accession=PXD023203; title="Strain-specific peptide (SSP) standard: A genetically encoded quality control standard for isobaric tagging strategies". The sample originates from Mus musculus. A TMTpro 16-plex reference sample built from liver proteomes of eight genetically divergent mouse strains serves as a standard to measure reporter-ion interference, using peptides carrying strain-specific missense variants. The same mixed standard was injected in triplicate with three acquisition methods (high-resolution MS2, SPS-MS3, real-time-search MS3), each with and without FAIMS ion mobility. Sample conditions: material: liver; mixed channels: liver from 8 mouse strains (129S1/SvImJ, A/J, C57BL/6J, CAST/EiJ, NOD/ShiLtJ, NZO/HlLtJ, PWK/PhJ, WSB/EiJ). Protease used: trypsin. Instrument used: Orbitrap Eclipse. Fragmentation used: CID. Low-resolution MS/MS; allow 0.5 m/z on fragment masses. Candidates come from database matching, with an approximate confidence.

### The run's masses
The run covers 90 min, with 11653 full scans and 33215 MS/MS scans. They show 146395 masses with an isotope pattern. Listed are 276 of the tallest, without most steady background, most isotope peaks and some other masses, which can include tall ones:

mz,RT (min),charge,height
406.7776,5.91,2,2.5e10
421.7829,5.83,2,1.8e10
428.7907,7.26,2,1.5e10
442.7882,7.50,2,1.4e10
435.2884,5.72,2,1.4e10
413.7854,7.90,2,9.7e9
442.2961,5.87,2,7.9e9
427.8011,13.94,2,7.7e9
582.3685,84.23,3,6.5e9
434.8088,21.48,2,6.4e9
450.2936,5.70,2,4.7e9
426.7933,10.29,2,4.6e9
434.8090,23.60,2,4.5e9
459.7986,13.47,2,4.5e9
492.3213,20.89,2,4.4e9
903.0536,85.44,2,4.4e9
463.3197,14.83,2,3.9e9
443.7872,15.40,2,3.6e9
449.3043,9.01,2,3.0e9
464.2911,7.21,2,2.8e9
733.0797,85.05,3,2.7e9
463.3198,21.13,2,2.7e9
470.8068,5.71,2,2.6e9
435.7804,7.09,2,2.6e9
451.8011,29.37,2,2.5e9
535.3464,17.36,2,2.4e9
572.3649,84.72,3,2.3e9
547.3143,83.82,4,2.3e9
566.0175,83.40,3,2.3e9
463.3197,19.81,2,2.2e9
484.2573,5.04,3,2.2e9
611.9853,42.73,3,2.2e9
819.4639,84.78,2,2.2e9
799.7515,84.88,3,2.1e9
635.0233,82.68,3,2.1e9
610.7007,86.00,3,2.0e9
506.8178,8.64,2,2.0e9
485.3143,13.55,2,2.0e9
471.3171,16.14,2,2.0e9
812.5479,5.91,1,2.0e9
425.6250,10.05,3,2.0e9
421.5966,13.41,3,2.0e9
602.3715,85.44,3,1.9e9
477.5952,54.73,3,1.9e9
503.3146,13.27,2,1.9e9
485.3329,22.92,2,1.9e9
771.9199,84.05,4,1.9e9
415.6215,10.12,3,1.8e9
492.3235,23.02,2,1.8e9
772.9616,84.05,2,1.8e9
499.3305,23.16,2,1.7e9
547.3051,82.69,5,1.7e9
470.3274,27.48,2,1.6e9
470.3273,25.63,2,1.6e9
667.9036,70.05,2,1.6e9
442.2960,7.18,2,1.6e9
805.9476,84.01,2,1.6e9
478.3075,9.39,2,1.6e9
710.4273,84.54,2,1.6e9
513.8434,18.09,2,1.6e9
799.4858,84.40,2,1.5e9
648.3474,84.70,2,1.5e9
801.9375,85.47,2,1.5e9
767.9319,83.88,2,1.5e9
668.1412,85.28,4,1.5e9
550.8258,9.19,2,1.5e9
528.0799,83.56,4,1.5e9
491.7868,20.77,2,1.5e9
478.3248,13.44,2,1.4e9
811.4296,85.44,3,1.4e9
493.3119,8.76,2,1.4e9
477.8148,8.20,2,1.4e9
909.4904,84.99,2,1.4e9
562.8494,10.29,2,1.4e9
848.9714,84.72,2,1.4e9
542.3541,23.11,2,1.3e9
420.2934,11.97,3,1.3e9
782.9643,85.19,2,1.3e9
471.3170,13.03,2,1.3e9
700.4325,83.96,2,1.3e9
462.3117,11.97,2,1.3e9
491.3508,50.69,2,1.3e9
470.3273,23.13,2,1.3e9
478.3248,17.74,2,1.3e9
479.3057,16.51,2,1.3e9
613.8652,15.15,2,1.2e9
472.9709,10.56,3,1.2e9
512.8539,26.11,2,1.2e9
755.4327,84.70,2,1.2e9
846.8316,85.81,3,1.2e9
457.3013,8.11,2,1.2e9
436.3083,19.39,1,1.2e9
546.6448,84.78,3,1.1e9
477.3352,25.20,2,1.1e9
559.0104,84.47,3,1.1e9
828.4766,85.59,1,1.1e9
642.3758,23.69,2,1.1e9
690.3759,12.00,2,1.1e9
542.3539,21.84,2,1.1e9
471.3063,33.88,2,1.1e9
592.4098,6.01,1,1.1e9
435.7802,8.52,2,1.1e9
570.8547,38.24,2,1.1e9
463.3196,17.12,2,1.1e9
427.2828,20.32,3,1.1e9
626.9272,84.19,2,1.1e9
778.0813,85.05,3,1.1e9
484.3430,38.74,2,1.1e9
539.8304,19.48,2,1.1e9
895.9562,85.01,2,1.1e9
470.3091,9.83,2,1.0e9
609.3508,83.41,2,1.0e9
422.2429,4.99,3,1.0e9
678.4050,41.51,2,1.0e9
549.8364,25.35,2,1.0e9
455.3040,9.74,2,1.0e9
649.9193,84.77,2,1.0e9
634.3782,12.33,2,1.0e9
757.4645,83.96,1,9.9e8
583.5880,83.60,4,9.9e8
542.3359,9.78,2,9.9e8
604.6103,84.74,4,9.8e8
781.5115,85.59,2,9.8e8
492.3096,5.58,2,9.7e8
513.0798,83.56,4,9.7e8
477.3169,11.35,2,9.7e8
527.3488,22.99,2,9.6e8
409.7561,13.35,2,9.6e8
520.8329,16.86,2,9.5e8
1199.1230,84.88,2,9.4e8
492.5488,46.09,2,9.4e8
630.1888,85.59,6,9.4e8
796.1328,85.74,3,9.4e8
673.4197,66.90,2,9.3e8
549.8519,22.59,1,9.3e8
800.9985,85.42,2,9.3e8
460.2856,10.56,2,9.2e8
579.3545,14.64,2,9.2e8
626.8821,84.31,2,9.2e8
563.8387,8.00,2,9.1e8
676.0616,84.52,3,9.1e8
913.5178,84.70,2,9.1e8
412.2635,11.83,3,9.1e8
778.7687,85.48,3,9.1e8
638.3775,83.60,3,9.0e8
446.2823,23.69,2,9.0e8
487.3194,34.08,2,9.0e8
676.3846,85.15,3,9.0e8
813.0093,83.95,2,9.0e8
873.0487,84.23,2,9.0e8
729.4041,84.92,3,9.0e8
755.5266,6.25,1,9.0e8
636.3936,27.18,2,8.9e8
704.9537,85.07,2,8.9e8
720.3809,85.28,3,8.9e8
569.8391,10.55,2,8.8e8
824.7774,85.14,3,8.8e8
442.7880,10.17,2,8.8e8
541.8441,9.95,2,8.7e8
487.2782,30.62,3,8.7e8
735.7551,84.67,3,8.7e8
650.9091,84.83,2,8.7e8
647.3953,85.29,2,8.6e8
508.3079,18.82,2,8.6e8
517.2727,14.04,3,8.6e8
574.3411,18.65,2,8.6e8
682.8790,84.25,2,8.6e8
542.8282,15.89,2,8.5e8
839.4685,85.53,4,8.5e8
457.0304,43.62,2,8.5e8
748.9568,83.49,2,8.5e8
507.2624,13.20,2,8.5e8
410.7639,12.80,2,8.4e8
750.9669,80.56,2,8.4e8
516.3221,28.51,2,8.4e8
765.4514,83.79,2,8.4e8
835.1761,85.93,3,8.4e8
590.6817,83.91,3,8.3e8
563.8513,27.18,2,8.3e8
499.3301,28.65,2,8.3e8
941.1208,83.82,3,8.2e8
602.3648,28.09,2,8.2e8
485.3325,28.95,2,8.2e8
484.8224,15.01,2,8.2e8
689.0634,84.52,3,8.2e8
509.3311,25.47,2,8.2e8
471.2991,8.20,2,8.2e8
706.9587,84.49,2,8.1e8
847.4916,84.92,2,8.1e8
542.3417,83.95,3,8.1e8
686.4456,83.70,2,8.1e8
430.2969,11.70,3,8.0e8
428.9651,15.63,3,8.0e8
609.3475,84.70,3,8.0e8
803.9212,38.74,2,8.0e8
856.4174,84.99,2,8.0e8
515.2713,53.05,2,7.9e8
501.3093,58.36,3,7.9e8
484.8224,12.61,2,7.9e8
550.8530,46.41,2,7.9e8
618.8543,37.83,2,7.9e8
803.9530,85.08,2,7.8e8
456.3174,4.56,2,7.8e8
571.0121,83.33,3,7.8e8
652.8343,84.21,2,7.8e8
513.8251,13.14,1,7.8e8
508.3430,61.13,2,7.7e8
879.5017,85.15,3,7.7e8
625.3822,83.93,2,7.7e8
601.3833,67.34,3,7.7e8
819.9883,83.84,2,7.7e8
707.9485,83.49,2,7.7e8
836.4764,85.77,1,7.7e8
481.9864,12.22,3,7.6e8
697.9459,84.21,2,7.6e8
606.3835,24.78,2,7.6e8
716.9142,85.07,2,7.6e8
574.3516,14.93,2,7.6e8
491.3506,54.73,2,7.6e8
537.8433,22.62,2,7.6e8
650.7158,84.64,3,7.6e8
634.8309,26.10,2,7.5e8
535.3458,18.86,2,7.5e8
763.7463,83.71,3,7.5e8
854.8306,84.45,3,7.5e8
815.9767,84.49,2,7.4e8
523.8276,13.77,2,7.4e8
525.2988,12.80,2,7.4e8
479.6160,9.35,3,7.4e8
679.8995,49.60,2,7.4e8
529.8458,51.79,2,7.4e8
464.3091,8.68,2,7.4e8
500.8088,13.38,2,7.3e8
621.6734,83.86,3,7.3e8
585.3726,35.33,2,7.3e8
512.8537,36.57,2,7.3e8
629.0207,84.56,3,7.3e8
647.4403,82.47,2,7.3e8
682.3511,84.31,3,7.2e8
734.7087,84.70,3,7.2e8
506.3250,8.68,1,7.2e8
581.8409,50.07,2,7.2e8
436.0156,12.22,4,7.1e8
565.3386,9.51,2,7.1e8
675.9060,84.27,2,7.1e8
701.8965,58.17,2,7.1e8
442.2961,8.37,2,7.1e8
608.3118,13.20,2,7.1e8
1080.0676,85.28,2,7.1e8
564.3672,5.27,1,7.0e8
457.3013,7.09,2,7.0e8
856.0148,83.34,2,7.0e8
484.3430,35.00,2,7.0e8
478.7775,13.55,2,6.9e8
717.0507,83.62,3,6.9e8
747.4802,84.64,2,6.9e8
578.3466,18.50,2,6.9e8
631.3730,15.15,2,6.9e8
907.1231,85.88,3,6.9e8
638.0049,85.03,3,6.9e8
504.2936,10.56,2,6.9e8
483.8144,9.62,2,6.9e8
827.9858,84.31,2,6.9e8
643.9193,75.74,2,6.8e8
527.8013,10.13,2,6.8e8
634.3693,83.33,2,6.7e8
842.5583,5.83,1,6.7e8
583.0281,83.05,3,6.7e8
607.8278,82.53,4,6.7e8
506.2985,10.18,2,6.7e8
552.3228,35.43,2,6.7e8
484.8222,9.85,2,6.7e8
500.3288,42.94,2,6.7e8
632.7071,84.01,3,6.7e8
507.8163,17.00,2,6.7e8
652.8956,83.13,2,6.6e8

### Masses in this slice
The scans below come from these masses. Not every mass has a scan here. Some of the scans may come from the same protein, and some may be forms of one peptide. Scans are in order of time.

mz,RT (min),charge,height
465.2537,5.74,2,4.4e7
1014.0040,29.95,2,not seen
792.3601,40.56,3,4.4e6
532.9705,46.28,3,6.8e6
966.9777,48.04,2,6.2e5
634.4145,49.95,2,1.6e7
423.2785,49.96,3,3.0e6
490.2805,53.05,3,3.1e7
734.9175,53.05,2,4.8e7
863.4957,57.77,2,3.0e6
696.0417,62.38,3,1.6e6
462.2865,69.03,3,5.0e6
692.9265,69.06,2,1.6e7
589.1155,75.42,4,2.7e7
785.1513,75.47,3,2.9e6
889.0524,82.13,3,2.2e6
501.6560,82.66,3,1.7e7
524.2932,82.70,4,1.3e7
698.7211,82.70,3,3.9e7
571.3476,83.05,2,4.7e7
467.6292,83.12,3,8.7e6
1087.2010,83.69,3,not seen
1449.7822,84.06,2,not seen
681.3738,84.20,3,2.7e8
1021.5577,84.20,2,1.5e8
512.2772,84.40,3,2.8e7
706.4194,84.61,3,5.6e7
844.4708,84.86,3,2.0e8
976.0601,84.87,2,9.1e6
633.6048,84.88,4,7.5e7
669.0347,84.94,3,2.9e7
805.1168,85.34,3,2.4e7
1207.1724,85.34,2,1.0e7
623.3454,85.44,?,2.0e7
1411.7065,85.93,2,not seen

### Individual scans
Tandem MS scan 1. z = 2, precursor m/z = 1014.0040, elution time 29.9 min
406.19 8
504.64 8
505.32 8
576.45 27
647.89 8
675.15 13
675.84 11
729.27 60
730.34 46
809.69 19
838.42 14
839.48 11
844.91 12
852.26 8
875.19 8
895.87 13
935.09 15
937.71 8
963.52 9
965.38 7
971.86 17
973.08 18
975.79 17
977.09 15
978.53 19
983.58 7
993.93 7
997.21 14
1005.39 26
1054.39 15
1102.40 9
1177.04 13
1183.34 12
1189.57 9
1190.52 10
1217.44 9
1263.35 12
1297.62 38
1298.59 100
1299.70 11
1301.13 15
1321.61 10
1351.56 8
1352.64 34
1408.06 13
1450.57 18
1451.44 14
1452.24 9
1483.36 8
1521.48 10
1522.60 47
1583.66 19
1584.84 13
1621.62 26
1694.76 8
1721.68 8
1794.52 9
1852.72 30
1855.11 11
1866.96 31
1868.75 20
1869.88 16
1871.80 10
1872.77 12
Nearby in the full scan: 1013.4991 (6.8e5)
Ion assignments: 1298.59: b9, 729.27: y6, 1522.60: y13, 1352.64: y11, 1852.72: b14, 576.45: b3, 1621.62: y14, 1054.39: b7, 838.42: b5, 675.15: b4, 1183.34: b8, 1299.70: b9 iso1, 1102.40: y9, 1189.57: y10, 406.19: b1, 505.32: b2
Peptide: (+304.21)-TVAVYSEQ(+0.98)DTGQMHR, probability 30%; or (+304.21)-TVAVYSEQDTGQ(+0.98)MHR, probability 30%; or (+304.21)-TVAVYSEQDTGQMHR as its M+1 isotope, probability 25%
The 1 Da shift has two readings: isotope or deamidation.
From: Pyruvate carboxylase, mitochondrial (Pc, Q05920)

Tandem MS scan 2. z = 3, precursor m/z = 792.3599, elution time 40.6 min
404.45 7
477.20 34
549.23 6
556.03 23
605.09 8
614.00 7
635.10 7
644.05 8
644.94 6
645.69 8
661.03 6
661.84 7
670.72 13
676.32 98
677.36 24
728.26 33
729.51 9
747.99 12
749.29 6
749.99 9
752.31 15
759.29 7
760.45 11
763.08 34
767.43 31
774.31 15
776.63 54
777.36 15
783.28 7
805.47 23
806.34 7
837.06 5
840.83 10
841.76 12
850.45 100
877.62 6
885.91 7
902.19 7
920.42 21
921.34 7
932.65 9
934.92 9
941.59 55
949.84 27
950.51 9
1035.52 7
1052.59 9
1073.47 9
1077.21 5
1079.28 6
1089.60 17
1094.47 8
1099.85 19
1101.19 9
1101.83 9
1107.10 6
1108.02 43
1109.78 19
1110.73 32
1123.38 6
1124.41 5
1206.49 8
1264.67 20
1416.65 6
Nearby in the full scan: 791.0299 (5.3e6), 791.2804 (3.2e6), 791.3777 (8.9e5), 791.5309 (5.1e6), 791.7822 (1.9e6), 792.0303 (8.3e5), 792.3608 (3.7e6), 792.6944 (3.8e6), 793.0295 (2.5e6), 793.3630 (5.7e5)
Ion assignments: 850.45: b14^2+, 676.32: y6, 776.63: b13-18^2+, 477.20: b2, 728.26: b12^2+, 949.84: y18^2+, 677.36: y6 iso1, 805.47: y7, 920.42: y8, 1089.60: b9, 670.72: b11^2+, 841.76: b14-18^2+ or b14-17^2+, 1101.19: b19^2+, 1052.59: b18^2+, 661.84: b11-18^2+, 1035.52: y9, 921.34: y8 iso1, 885.91: y17^2+, 806.34: y7 iso1, 759.29: b5
Peptide: (+304.21)-GDQPGASGDNDDDEPPPLPR with a sodium ion in place of a proton (+21.982 Da); the site is not settled, probability 90%
From: Membrane-associated progesterone receptor component 1 (Pgrmc1, O55022)

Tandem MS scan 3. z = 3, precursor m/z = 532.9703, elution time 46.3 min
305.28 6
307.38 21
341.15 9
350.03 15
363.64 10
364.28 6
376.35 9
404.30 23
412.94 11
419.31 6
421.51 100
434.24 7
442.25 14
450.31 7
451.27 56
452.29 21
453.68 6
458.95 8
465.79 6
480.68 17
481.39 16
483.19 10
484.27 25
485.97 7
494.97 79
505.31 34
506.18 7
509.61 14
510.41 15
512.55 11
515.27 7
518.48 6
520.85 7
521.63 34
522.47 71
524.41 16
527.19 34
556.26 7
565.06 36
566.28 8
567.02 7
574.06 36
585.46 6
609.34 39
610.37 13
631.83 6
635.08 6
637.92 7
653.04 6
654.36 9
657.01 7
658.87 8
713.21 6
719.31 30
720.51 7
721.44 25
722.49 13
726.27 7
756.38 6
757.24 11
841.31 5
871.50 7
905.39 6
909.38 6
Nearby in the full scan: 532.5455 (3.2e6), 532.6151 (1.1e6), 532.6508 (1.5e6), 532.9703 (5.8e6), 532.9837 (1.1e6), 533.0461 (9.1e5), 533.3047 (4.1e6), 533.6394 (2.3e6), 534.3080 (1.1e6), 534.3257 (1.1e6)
Ion assignments: 421.51: b5^2+, 494.97: b6^2+, 522.47: y2, 451.27: y1, 609.34: y3, 574.06: b8^2+, 521.63: y7^2+, 527.19: precursor-18^3+, 307.38: b3^2+, 452.29: y1 iso1, 442.25: b1, 610.37: y3 iso1, 363.64: b4^2+, 434.24: y1-17, 556.26: b2, 726.27: b4, 871.50: y5, 756.38: y4, 841.31: b5
Peptide: (+304.21)-HNGLDFSAK(+304.21), probability 99%
From: Phosphoenolpyruvate carboxykinase, cytosolic [GTP] (Pck1, Q9Z2V4)

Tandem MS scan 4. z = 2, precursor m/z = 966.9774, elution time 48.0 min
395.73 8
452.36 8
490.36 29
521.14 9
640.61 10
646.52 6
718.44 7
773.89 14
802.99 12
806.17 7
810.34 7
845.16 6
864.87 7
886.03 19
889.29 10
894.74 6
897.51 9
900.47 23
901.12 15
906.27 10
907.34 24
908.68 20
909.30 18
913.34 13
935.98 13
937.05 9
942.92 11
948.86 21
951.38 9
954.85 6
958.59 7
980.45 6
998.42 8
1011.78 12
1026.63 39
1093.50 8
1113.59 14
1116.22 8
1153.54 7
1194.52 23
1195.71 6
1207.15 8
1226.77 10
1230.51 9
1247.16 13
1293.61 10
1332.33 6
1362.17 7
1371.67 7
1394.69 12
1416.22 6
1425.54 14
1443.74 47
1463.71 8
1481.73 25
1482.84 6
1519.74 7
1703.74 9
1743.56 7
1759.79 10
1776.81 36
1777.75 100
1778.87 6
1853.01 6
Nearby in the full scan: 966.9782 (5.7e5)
Ion assignments: 1443.74: b12, 1026.63: b7, 490.36: y4, 1481.73: y15, 907.34: y9, 1194.52: y12, 900.47: b15^2+, 1113.59: b8, 1394.69: y14, 1293.61: y13, 640.61: b3, 897.51: b6, 452.36: b1, 1093.50: y11, 1463.71: y15-18, 1482.84: y15 iso1, 1195.71: y12 iso1
Peptide: (+304.21)-FSTVTGESGSADTVRD, probability 99%
From: Catalase (Cat, P24270)

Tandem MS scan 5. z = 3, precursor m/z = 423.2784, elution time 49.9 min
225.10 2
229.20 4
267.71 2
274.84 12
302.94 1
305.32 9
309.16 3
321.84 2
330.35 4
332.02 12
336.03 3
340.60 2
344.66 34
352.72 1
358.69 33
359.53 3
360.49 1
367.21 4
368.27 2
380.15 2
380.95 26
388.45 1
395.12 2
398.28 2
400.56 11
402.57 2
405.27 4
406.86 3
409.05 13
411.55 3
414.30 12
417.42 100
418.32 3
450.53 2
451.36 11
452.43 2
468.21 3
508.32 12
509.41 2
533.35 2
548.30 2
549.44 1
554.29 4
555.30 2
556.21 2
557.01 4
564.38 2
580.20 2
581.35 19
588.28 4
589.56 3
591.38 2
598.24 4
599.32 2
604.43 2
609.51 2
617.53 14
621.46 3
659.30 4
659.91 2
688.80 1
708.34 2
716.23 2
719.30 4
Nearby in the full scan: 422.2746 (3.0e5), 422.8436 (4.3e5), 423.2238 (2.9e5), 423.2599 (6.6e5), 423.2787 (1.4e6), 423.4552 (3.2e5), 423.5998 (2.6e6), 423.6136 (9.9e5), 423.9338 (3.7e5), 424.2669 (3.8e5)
Ion assignments: 417.42: precursor-18^3+, 380.95: b5^2+, 409.05: b6^2+, 508.32: y2, 400.56: b6-18^2+, 451.36: y1, 305.32: y3^2+, 588.28: b3, 659.30: b4, 591.38: y3-18, 509.41: y2 iso1, 452.43: y1 iso1
Peptide: (+304.21)-LVAATGK(+304.21), probability 95%
From: Peroxisomal 2,4-dienoyl-CoA reductase [(3E)-enoyl-CoA-producing] (Decr2, Q9WV68)

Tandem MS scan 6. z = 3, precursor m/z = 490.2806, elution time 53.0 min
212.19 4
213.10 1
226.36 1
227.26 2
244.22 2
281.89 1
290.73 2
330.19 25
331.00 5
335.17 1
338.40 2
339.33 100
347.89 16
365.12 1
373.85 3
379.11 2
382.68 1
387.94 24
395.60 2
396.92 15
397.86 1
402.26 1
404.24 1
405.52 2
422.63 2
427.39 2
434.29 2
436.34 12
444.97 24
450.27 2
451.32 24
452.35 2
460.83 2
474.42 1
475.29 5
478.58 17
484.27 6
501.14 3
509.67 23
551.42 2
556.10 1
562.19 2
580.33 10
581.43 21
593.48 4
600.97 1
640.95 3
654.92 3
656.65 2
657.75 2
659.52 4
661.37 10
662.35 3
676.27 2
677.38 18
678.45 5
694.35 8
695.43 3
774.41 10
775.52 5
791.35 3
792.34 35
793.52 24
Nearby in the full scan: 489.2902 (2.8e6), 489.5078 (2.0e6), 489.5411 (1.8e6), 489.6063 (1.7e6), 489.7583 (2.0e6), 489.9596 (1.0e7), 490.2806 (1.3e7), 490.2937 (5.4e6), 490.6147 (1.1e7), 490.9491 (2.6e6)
Ion assignments: 339.33: y3^2+, 792.34: b4, 387.94: b4-18^2+ or y4-17^2+, 451.32: y1, 444.97: y5^2+, 581.43: b2, 677.38: y3, 396.92: b4^2+, 580.33: y2, 661.37: b3-17, 774.41: b4-18 or y4-17, 791.35: y4, 662.35: b3-17 iso1, 452.35: y1 iso1
Peptide: (+304.21)-EFPNPEK(+304.21), probability 99%
From: Cytochrome P450 2C50 (Cyp2c50, Q91X77) (or a close relative)

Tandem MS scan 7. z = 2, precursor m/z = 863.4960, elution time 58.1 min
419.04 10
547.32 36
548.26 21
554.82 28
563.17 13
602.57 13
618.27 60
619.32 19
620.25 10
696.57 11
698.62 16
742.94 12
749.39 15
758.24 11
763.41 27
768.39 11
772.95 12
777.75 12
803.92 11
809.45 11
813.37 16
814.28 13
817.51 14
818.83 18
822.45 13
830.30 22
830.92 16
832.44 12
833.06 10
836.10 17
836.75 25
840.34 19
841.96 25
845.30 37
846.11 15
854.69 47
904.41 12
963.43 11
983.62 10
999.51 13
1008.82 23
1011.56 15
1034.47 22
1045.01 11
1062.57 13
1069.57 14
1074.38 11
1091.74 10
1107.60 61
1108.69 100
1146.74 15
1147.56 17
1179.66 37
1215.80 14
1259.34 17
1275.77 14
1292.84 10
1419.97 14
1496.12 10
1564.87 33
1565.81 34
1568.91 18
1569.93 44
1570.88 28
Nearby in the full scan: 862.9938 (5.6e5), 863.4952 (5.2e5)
Ion assignments: 854.69: precursor-18^2+, 1179.66: y8, 547.32: b2, 763.41: y4, 1034.47: b7, 1147.56: b8, 817.51: y5-17, 963.43: b6
Peptide: (+304.21)-ELEESAAIQK(+304.21), probability 90%
From: Monoacylglycerol lipase ABHD6 (Abhd6, Q8R2Y0)

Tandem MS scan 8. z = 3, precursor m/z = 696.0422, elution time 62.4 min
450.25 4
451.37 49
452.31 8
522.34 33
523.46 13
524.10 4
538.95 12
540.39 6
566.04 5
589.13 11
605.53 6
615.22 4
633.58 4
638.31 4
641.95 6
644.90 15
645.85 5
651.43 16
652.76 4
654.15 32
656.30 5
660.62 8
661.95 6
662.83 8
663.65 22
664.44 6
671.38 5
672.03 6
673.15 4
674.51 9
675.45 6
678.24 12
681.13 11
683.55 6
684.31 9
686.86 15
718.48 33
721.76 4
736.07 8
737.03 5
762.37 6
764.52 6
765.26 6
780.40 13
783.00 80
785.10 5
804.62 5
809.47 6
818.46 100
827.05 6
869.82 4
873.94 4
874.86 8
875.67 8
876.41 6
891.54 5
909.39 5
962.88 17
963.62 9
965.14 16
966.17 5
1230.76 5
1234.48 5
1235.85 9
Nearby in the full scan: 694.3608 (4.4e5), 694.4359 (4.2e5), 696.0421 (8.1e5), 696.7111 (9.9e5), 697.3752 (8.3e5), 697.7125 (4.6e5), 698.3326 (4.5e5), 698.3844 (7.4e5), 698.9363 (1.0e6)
Ion assignments: 818.46: b12^2+, 783.00: b11^2+, 451.37: y1, 522.34: y2, 718.48: b10^2+, 654.15: b9^2+, 651.43: y3, 644.90: b9-18^2+, 780.40: y4, 523.46: y2 iso1, 538.95: b7^2+, 589.13: b8^2+, 452.31: y1 iso1, 762.37: y4-18, 909.39: y5, 891.54: y5-18
Peptide: (+304.21)-HLVGVCYTEEEAK(+304.21), probability 99%
From: Cytochrome c1, heme protein, mitochondrial (Cyc1, Q9D0M3)

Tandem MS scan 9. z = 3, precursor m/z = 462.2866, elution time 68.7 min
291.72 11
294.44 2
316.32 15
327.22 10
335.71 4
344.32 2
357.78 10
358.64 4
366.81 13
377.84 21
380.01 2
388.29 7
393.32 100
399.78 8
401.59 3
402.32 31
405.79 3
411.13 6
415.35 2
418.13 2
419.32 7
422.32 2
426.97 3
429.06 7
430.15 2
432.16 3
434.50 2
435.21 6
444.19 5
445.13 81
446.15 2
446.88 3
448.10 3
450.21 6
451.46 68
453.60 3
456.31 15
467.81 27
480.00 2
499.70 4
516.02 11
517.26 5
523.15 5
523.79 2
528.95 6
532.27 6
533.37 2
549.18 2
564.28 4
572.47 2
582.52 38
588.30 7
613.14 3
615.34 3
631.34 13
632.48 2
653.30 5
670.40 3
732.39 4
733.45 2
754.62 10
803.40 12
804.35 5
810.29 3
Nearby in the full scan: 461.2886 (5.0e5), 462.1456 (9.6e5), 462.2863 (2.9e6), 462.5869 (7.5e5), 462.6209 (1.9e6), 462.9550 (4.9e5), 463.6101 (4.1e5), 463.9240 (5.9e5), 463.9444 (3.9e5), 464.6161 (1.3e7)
Ion assignments: 393.32: b5-18^2+, 451.46: y1, 582.52: y2, 402.32: b5^2+, 467.81: b6^2+, 377.84: y4^2+, 456.31: precursor-18^3+, 316.32: b3^2+, 366.81: b4^2+, 631.34: b3, 803.40: b5, 291.72: y2^2+, 357.78: b4-18^2+, 754.62: y4, 327.22: y3^2+, 419.32: b1, 804.35: b5 iso1, 632.48: b3 iso1
Peptide: (+304.21)-NIVTAMK(+304.21), probability 99%
From: Flavin reductase (NADPH) (Blvrb, Q923D2)

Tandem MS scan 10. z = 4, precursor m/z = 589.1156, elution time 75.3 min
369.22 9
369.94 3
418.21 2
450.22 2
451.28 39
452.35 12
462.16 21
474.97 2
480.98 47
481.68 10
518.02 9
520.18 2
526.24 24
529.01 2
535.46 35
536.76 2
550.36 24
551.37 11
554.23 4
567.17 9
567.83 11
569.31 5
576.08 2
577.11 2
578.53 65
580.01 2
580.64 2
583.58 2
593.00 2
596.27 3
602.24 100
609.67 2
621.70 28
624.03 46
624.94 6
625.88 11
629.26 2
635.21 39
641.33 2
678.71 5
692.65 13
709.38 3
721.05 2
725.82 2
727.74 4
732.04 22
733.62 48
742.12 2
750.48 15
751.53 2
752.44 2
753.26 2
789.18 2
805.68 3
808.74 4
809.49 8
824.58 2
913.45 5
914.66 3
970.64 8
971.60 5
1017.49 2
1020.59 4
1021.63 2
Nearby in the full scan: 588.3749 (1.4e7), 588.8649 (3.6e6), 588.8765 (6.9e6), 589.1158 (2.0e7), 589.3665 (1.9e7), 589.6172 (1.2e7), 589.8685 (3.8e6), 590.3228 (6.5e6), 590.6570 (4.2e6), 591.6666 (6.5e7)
Ion assignments: 602.24: b11^3+, 578.53: b10^3+, 480.98: b8^3+, 624.03: b6^2+, 451.28: y1, 635.21: b12^3+, 535.46: b9^3+, 550.36: y2, 462.16: b7^3+, 750.48: y4, 692.65: b7^2+, 452.35: y1 iso1, 567.83: b5^2+, 551.37: y2 iso1, 369.22: b1^2+, 518.02: b4^2+, 970.64: y6, 971.60: y6 iso1, 913.45: y5, 554.23: y7^2+, 721.05: b8^2+, 751.53: y4 iso1
Peptide: (+304.21)-K(+304.21)PTVVLHGYEAVK(+304.21), probability 99%
From: Cytochrome P450 2C50 (Cyp2c50, Q91X77) (or a close relative)

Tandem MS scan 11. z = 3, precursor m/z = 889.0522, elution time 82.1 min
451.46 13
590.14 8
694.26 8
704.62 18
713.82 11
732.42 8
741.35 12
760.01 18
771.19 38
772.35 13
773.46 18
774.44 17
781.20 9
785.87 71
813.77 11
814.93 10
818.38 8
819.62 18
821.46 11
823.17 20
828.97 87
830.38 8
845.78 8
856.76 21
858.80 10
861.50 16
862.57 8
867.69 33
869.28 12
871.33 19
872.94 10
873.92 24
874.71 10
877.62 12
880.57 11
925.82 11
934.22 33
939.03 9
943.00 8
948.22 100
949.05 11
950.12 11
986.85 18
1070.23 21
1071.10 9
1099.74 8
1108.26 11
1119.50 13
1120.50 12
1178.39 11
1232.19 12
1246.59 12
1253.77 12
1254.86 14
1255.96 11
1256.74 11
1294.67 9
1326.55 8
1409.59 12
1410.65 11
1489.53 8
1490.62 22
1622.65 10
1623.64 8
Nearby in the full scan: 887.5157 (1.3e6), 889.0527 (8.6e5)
Ion assignments: 948.22: b13^2+, 828.97: b18^3+, 785.87: b17^3+, 771.19: y6, 1070.23: b15^2+, 772.35: y6 iso1, 1119.50: y9, 1409.59: b9, 869.28: b5, 1178.39: b17^2+, 713.82: b15^3+, 1410.65: b9 iso1, 1294.67: b8, 939.03: b13-18^2+, 694.26: b3-17, 1099.74: y18^2+
Peptide: (+304.21)-YNT(+27.99)ASYFDDHPNHPFTDEY, probability 55%; or (+304.21)-YNTAS(+27.99)YFDDHPNHPFTDEY, probability 30%
Localization is not certain.
From: 3-alpha-hydroxysteroid dehydrogenase type 1 (Akr1c14, Q91WT7)

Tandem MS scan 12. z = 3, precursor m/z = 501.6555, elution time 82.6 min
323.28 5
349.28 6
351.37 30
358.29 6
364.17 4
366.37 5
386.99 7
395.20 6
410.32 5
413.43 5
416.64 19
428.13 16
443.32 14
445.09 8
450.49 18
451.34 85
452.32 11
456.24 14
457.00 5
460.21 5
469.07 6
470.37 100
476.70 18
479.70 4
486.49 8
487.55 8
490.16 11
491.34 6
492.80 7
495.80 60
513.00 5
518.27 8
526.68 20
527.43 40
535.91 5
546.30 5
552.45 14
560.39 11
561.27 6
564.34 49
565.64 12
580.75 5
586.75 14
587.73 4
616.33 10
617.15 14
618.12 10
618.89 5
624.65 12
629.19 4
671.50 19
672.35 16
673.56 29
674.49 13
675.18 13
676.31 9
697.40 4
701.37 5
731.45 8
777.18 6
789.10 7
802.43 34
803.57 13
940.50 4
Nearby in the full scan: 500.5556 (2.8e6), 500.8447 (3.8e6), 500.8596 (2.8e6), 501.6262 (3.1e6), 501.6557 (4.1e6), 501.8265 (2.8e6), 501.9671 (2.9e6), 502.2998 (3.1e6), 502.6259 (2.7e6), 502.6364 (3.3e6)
Ion assignments: 470.37: b6^2+, 451.34: y1, 495.80: precursor-18^3+, 564.34: y2, 802.43: b5, 351.37: y3^2+, 526.68: b7^2+, 443.32: y5^2+, 803.57: b5 iso1, 452.32: y1 iso1, 731.45: b4, 386.99: y4^2+, 701.37: y3, 366.37: b4^2+
Peptide: (+304.21)-ALELAHLK(+304.21), probability 95%
From: ATP-binding cassette sub-family C member 2 (Abcc2, Q8VI47) (or a close relative)

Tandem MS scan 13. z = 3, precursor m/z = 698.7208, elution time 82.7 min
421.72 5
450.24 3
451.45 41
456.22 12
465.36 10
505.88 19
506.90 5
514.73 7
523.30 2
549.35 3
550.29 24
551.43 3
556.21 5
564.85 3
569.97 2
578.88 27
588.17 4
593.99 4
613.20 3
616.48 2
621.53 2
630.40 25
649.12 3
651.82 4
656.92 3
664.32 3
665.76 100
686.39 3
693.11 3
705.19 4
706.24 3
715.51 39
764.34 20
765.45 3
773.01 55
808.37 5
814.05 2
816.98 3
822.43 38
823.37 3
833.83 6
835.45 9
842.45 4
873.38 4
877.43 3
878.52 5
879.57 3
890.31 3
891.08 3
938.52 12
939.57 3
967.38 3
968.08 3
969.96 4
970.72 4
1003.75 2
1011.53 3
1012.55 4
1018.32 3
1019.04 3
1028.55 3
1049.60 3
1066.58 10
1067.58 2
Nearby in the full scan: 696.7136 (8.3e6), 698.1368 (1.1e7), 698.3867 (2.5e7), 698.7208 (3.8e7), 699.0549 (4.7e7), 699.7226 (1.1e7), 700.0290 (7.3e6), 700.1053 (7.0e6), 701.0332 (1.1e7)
Ion assignments: 665.76: b10^2+, 773.01: b12^2+, 451.45: y1, 715.51: b11^2+, 822.43: b13^2+, 578.88: b8^2+, 630.40: b9^2+, 550.29: y2, 764.34: y4, 505.88: b7-18^2+, 938.52: y6, 456.22: b6-18^2+, 1066.58: y7, 465.36: b6^2+, 835.45: y5, 842.45: b5, 1028.55: b7, 939.57: y6 iso1, 765.45: y4 iso1, 551.43: y2 iso1, 1067.58: y7 iso1
Peptide: (+304.21)-SALEHSVQCAVDVK(+304.21), probability 99%
From: Catalase (Cat, P24270)

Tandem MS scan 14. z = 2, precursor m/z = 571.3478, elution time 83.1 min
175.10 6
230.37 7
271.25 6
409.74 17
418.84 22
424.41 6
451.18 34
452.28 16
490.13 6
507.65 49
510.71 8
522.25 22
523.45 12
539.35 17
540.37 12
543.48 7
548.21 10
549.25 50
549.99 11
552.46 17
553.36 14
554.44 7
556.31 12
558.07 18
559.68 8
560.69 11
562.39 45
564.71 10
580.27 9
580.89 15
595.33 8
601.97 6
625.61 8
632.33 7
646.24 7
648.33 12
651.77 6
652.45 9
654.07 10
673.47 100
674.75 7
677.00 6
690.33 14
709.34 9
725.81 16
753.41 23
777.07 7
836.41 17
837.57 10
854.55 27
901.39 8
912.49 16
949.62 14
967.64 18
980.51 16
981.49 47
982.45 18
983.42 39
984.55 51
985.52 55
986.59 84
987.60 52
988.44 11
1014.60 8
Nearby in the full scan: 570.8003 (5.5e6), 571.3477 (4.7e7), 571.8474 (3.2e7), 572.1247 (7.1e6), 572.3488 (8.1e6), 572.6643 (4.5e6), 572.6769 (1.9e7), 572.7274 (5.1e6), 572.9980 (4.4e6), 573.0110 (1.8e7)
Ion assignments: 562.39: precursor-18^2+, 854.55: b5, 753.41: b4, 967.64: b6, 836.41: b5-18, 539.35: b2, 690.33: y6, 949.62: b6-18, 837.57: b5-18 iso1, 652.45: b3, 424.41: a1, 175.10: y1, 271.25: y2-17
Peptide: (+304.21)-FSLTTLR, probability 60%; or (+304.21)-FSITTLR, probability 35%
I/L variants: identical fragment masses.
From: Cytochrome P450 2C50 (Cyp2c50, Q91X77) (or a close relative)

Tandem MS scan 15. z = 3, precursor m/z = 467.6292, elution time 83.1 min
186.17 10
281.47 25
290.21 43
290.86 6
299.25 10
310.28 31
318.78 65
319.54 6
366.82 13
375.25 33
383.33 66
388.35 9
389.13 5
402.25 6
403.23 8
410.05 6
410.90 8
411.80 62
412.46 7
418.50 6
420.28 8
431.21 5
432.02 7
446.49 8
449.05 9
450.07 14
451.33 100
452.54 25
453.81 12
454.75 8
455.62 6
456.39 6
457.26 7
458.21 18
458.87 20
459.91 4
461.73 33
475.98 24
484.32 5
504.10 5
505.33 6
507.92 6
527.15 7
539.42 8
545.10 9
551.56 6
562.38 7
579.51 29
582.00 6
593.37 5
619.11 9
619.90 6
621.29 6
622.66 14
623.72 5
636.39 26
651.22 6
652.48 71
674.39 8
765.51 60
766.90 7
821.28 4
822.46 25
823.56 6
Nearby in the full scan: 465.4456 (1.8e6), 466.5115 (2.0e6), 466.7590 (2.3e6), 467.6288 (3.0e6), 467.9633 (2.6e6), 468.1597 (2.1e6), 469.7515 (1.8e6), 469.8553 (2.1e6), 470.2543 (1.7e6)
Ion assignments: 451.33: y1, 652.48: b3, 383.33: b4^2+, 318.78: y3^2+, 411.80: b5^2+, 765.51: b4, 290.21: y2^2+, 375.25: y4^2+, 461.73: precursor-18^3+, 579.51: y2, 636.39: y3, 822.46: b5, 475.98: b6^2+, 449.05: y5^2+, 562.38: y2-17, 823.56: b5 iso1
Peptide: (+304.21)-SLFLGQK(+304.21), probability 80%

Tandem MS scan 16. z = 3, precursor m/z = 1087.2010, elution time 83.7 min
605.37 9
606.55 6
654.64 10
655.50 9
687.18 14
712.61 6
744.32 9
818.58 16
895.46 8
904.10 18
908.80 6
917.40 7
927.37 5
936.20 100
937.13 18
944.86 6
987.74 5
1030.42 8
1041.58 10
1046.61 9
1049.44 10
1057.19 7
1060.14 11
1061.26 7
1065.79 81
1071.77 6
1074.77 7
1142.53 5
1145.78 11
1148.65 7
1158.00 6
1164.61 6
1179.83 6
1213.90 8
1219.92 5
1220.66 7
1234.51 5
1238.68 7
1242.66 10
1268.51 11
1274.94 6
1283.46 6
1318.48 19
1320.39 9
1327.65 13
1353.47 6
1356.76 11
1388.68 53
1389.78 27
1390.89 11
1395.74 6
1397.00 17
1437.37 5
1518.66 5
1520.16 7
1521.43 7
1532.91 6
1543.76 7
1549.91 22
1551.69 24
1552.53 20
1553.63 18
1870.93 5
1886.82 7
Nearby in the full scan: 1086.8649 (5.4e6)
Ion assignments: 936.20: y14^2+, 1388.68: b10, 1389.78: b10 iso1, 818.58: b5, 687.18: y9^2+, 1327.65: b21^2+, 1145.78: b8, 1046.61: b7, 605.37: y3, 1886.82: b15, 917.40: b6, 1395.74: b23-18^2+, 1870.93: y14
Peptide: (+304.21)-ALAEEVEVQDGPNDDGEMFM(+15.99)RPGK(+304.21) as its M+1 isotope, probability 55%; or (+304.21)-ALAEEVEVQDGPNDDGEM(+15.99)FMRPGK(+304.21) as its M+1 isotope, probability 30%
Localization is not certain.
From: Cytochrome c1, heme protein, mitochondrial (Cyc1, Q9D0M3)

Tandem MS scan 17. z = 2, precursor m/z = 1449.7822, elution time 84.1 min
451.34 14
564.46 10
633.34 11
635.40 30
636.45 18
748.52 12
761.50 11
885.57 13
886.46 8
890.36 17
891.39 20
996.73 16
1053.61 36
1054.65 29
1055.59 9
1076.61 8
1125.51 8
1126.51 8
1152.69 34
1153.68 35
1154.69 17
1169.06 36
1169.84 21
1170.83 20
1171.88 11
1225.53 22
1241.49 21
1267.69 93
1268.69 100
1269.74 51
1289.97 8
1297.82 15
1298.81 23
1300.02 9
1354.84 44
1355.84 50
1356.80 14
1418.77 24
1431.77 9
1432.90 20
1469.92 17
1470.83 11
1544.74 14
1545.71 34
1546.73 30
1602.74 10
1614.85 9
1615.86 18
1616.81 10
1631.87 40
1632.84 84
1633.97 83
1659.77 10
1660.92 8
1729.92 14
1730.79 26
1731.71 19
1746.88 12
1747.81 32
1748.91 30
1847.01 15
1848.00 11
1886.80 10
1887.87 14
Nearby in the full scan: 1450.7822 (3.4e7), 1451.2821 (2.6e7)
Ion assignments: 1267.69: b8, 1354.84: y11, 1631.87: y13, 1053.61: b6, 1152.69: b7, 635.40: y3, 1054.65: b6 iso1, 1297.82: y10, 451.34: y1, 1729.92: b13, 1544.74: b10, 885.57: y5, 748.52: y4, 1746.88: y14, 633.34: b3, 761.50: b4, 564.46: y2, 1614.85: y13-17, 886.46: y5 iso1
Peptide: (+304.21)-SQIQEYVDYNGGAGVQHIALK(+304.21), probability 99%
From: 4-hydroxyphenylpyruvate dioxygenase (Hpd, P49429)

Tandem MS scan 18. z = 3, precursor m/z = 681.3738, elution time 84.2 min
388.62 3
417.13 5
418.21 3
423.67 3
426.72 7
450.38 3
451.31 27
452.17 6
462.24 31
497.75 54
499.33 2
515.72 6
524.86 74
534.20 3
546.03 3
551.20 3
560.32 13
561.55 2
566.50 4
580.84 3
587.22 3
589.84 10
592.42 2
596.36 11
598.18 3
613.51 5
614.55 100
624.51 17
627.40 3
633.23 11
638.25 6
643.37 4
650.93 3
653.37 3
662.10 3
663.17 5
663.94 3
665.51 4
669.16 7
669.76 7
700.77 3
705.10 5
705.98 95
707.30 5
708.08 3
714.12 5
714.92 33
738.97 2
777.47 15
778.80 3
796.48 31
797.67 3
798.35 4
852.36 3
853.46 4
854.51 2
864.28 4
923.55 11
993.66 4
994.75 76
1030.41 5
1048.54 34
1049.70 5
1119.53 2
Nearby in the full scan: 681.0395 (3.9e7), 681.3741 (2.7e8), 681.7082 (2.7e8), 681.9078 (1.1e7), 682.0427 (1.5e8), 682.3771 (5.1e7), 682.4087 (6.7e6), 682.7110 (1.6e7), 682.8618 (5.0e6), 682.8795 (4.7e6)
Ion assignments: 614.55: y2, 705.98: b11-18^2+, 524.86: y6^2+, 497.75: b7^2+, 1048.54: y6, 714.92: b11^2+, 462.24: b6^2+, 796.48: b12^2+, 451.31: y1, 624.51: b10-18^2+, 777.47: y3, 560.32: y7^2+, 923.55: b6, 633.23: b10^2+, 589.84: b9^2+, 452.17: y1 iso1, 1049.70: y6 iso1, 1119.53: y7, 592.42: b3
Peptide: (+304.21)-GTEFLAAPSSYYK(+304.21), probability 99%
From: 4-hydroxyphenylpyruvate dioxygenase (Hpd, P49429)

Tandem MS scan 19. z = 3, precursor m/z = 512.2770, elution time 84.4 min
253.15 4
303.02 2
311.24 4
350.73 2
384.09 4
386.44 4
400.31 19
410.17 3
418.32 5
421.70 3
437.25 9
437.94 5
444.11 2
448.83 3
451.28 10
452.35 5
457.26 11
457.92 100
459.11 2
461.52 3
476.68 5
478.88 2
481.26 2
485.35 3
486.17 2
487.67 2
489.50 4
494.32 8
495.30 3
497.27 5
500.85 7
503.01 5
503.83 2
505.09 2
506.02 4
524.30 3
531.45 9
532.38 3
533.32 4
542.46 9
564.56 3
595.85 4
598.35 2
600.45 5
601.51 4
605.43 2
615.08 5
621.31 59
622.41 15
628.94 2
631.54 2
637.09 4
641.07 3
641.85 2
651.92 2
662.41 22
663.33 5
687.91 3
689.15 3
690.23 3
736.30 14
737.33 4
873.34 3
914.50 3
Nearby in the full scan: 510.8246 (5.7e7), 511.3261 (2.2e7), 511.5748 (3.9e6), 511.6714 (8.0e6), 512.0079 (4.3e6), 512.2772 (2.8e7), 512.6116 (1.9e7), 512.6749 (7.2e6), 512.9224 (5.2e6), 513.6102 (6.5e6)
Ion assignments: 457.92: b5^2+, 621.31: y5, 662.41: b3, 400.31: b4^2+, 622.41: y5 iso1, 736.30: y6, 531.45: b2, 437.25: y7^2+, 418.32: b1, 663.33: b3 iso1, 737.33: y6 iso1, 311.24: y5^2+, 532.38: b2 iso1, 524.30: y4, 873.34: y7, 914.50: b5
Peptide: (+304.21)-IIMHDPFAMR, probability 99%
From: Phosphoenolpyruvate carboxykinase, cytosolic [GTP] (Pck1, Q9Z2V4)

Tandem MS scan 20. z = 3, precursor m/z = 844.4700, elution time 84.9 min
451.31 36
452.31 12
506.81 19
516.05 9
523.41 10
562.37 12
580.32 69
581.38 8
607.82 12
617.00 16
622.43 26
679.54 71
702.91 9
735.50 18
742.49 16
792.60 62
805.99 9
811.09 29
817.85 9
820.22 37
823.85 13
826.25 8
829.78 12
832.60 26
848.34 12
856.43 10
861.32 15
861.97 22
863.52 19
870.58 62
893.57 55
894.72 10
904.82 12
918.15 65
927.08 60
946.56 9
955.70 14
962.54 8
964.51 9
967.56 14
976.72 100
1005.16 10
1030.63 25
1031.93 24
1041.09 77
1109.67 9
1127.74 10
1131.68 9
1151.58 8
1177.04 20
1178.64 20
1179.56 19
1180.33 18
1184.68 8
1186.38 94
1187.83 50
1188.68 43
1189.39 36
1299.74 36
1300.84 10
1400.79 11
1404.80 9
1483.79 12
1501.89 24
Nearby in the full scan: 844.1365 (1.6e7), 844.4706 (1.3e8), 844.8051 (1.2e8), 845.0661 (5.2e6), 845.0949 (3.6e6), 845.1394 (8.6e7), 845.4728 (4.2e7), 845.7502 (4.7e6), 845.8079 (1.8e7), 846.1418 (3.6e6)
Ion assignments: 976.72: b15^2+, 679.54: y3, 580.32: y2, 918.15: b14-18^2+, 792.60: y4, 870.58: b13^2+, 927.08: b14^2+, 893.57: y5, 820.22: b12^2+, 451.31: y1, 1299.74: b9, 811.09: b12-18^2+, 622.43: b3, 1030.63: y6, 1501.89: b11, 863.52: b5, 735.50: b4, 617.00: y8^2+, 742.49: b11-18^2+, 955.70: y14^2+, 967.56: b15-18^2+, 562.37: y2-18, 1483.79: b11-18, 1400.79: b10, 1300.84: b9 iso1, 1005.16: y15^2+, 894.72: y5 iso1, 1127.74: b7, 523.41: b2, 946.56: b6-18 or y14-18^2+, 1404.80: y10, 964.51: b6, 702.91: y10^2+, 1109.67: b7-18, 516.05: y6^2+, 1131.68: y7, 581.38: y2 iso1, 1184.68: b8
Peptide: (+304.21)-FAVLQTYGDTTHTLVEK(+304.21), probability 99%
From: 4-hydroxyphenylpyruvate dioxygenase (Hpd, P49429)

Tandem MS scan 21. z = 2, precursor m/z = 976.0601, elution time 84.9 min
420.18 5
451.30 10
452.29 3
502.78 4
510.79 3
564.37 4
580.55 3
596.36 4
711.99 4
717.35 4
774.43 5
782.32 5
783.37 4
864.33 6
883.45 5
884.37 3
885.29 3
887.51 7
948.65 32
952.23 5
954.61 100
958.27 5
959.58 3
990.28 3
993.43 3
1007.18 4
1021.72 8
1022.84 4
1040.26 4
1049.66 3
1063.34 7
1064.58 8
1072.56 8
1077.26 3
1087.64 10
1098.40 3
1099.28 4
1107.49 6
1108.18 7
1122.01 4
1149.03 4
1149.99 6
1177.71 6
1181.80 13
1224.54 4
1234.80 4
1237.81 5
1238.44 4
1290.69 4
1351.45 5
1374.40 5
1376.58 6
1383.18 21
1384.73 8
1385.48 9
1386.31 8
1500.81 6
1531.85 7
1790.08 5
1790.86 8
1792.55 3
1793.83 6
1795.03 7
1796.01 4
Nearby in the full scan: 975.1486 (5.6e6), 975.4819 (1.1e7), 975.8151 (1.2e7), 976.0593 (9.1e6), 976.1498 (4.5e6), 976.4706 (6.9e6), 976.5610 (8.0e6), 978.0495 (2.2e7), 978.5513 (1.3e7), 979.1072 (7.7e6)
Ion assignments: 1087.64: b7, 451.30: y1, 1064.58: y6, 1531.85: y10, 887.51: b5, 1500.81: b10, 1177.71: y7, 774.43: b4, 420.18: b1, 1290.69: y8, 717.35: y3, 1234.80: b8, 452.29: y1 iso1, 993.43: y5
Peptide: (+304.21)-DLQILAEFHEK(+304.21), probability 90%
From: Serine protease inhibitor A3K (Serpina3k, P07759) (or a close relative)

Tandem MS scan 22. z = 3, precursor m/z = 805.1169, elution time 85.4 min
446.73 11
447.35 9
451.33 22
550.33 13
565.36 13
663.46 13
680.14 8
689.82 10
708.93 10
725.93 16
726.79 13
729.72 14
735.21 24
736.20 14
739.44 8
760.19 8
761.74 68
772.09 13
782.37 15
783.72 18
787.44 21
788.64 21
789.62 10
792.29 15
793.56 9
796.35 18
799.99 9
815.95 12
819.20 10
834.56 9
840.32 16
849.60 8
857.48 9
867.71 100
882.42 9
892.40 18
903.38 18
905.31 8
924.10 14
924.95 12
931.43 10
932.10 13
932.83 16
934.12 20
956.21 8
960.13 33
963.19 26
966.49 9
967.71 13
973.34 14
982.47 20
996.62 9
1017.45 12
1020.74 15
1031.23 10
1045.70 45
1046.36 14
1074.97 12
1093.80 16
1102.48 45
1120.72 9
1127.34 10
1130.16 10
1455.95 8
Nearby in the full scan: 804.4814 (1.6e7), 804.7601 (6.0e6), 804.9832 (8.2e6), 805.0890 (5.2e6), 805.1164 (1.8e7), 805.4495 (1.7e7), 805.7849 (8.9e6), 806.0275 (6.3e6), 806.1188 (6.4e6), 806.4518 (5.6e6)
Ion assignments: 761.74: b12^2+, 963.19: y16^2+, 451.33: y1, 982.47: b7-18 or b17^2+, 892.40: y6, 725.93: b11^2+, 550.33: y2, 446.73: y6^2+, 857.48: y14^2+
Peptide: (+304.21)-AINPENGFFGVAPGTSVK(+304.21), probability 90%
From: Phosphoenolpyruvate carboxykinase, cytosolic [GTP] (Pck1, Q9Z2V4)

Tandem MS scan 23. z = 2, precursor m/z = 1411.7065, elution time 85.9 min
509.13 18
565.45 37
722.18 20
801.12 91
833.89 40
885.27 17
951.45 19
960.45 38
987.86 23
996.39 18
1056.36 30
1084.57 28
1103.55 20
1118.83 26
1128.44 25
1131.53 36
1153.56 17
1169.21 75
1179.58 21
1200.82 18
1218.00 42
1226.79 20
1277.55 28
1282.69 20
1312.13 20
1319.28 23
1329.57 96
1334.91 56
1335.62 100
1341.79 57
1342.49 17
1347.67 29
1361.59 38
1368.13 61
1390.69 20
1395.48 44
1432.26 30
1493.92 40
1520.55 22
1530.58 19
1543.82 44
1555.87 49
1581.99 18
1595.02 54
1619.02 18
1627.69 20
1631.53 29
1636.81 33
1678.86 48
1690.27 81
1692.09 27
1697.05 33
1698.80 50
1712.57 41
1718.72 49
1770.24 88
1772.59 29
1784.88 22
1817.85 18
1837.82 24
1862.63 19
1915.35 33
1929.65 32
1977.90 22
Ion assignments: 960.45: b5, 1131.53: b7, 1929.65: b14, 1277.55: y11, 1692.09: y14, 1977.90: y17, 1627.69: b11-17, 1390.69: y12, 1103.55: a7 or y9-18
Peptide: (+304.21)-FYTEDGNWDLVGNNTPIFFIR, probability 90%
From: Catalase (Cat, P24270)

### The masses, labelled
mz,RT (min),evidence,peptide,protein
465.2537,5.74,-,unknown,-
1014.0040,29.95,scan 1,(+304.21)-TVAVYSEQ(+0.98)DTGQMHR (uncertain),Pc
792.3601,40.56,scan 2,(+304.21)-GDQPGASGDNDDDEPPPLPR with a sodium ion in place of a proton (+21.982 Da) (unlocalised),Pgrmc1
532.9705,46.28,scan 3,(+304.21)-HNGLDFSAK(+304.21),Pck1
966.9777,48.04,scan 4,(+304.21)-FSTVTGESGSADTVRD,Cat
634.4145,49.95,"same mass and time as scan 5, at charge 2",(+304.21)-LVAATGK(+304.21),Decr2
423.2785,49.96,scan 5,(+304.21)-LVAATGK(+304.21),Decr2
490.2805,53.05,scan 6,(+304.21)-EFPNPEK(+304.21),Cyp2c50 (or a close relative)
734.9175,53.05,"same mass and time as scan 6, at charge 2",(+304.21)-EFPNPEK(+304.21),Cyp2c50 (or a close relative)
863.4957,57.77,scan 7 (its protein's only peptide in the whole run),(+304.21)-ELEESAAIQK(+304.21),Abhd6 (rests on one peptide)
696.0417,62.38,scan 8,(+304.21)-HLVGVCYTEEEAK(+304.21),Cyc1
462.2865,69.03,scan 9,(+304.21)-NIVTAMK(+304.21),Blvrb
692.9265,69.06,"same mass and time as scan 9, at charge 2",(+304.21)-NIVTAMK(+304.21),Blvrb
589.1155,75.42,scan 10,(+304.21)-K(+304.21)PTVVLHGYEAVK(+304.21),Cyp2c50 (or a close relative)
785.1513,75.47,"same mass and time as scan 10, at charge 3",(+304.21)-K(+304.21)PTVVLHGYEAVK(+304.21),Cyp2c50 (or a close relative)
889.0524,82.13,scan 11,(+304.21)-YNT(+27.99)ASYFDDHPNHPFTDEY (site uncertain),Akr1c14
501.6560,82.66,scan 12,(+304.21)-ALELAHLK(+304.21),Abcc2 (or a close relative)
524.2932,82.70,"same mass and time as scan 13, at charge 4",(+304.21)-SALEHSVQCAVDVK(+304.21),Cat
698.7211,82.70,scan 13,(+304.21)-SALEHSVQCAVDVK(+304.21),Cat
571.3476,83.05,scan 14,(+304.21)-FSLTTLR (I or L uncertain),Cyp2c50 (or a close relative)
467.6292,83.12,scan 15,(+304.21)-SLFLGQK(+304.21) (uncertain),-
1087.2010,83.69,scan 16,(+304.21)-ALAEEVEVQDGPNDDGEMFM(+15.99)RPGK(+304.21) as its M+1 isotope (site uncertain),Cyc1
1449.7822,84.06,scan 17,(+304.21)-SQIQEYVDYNGGAGVQHIALK(+304.21),Hpd
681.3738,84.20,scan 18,(+304.21)-GTEFLAAPSSYYK(+304.21),Hpd
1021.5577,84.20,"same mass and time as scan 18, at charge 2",(+304.21)-GTEFLAAPSSYYK(+304.21),Hpd
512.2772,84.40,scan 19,(+304.21)-IIMHDPFAMR,Pck1
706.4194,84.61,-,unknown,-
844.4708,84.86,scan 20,(+304.21)-FAVLQTYGDTTHTLVEK(+304.21),Hpd
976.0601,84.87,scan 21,(+304.21)-DLQILAEFHEK(+304.21),Serpina3k (or a close relative)
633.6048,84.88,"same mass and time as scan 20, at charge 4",(+304.21)-FAVLQTYGDTTHTLVEK(+304.21),Hpd
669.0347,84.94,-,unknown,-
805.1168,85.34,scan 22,(+304.21)-AINPENGFFGVAPGTSVK(+304.21),Pck1
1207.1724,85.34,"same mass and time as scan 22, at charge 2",(+304.21)-AINPENGFFGVAPGTSVK(+304.21),Pck1
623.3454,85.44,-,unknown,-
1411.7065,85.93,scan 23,(+304.21)-FYTEDGNWDLVGNNTPIFFIR,Cat

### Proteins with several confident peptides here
- Scans 3, 19 and 22: 3 peptides of Phosphoenolpyruvate carboxykinase, cytosolic [GTP] (Pck1, Q9Z2V4). These scans cover residues 6-14, 325-342 and 474-483 of its 622 residues.
- Scans 4, 13 and 23: 3 peptides of Catalase (Cat, P24270). These scans cover residues 113-128, 136-156 and 417-430 of its 527 residues.
- Scans 6, 10 and 14: 3 peptides of Cytochrome P450 2C50 (Cyp2c50, Q91X77). These scans cover residues 72-84, 126-132 and 400-406 of its 490 residues. Each could also come from a close relative.
- Scans 8 and 16: 2 peptides of Cytochrome c1, heme protein, mitochondrial (Cyc1, Q9D0M3). These scans cover residues 134-170 of its 325 residues.
- Scans 17, 18 and 20: 3 peptides of 4-hydroxyphenylpyruvate dioxygenase (Hpd, P49429). These scans cover residues 133-149, 250-270 and 285-297 of its 393 residues.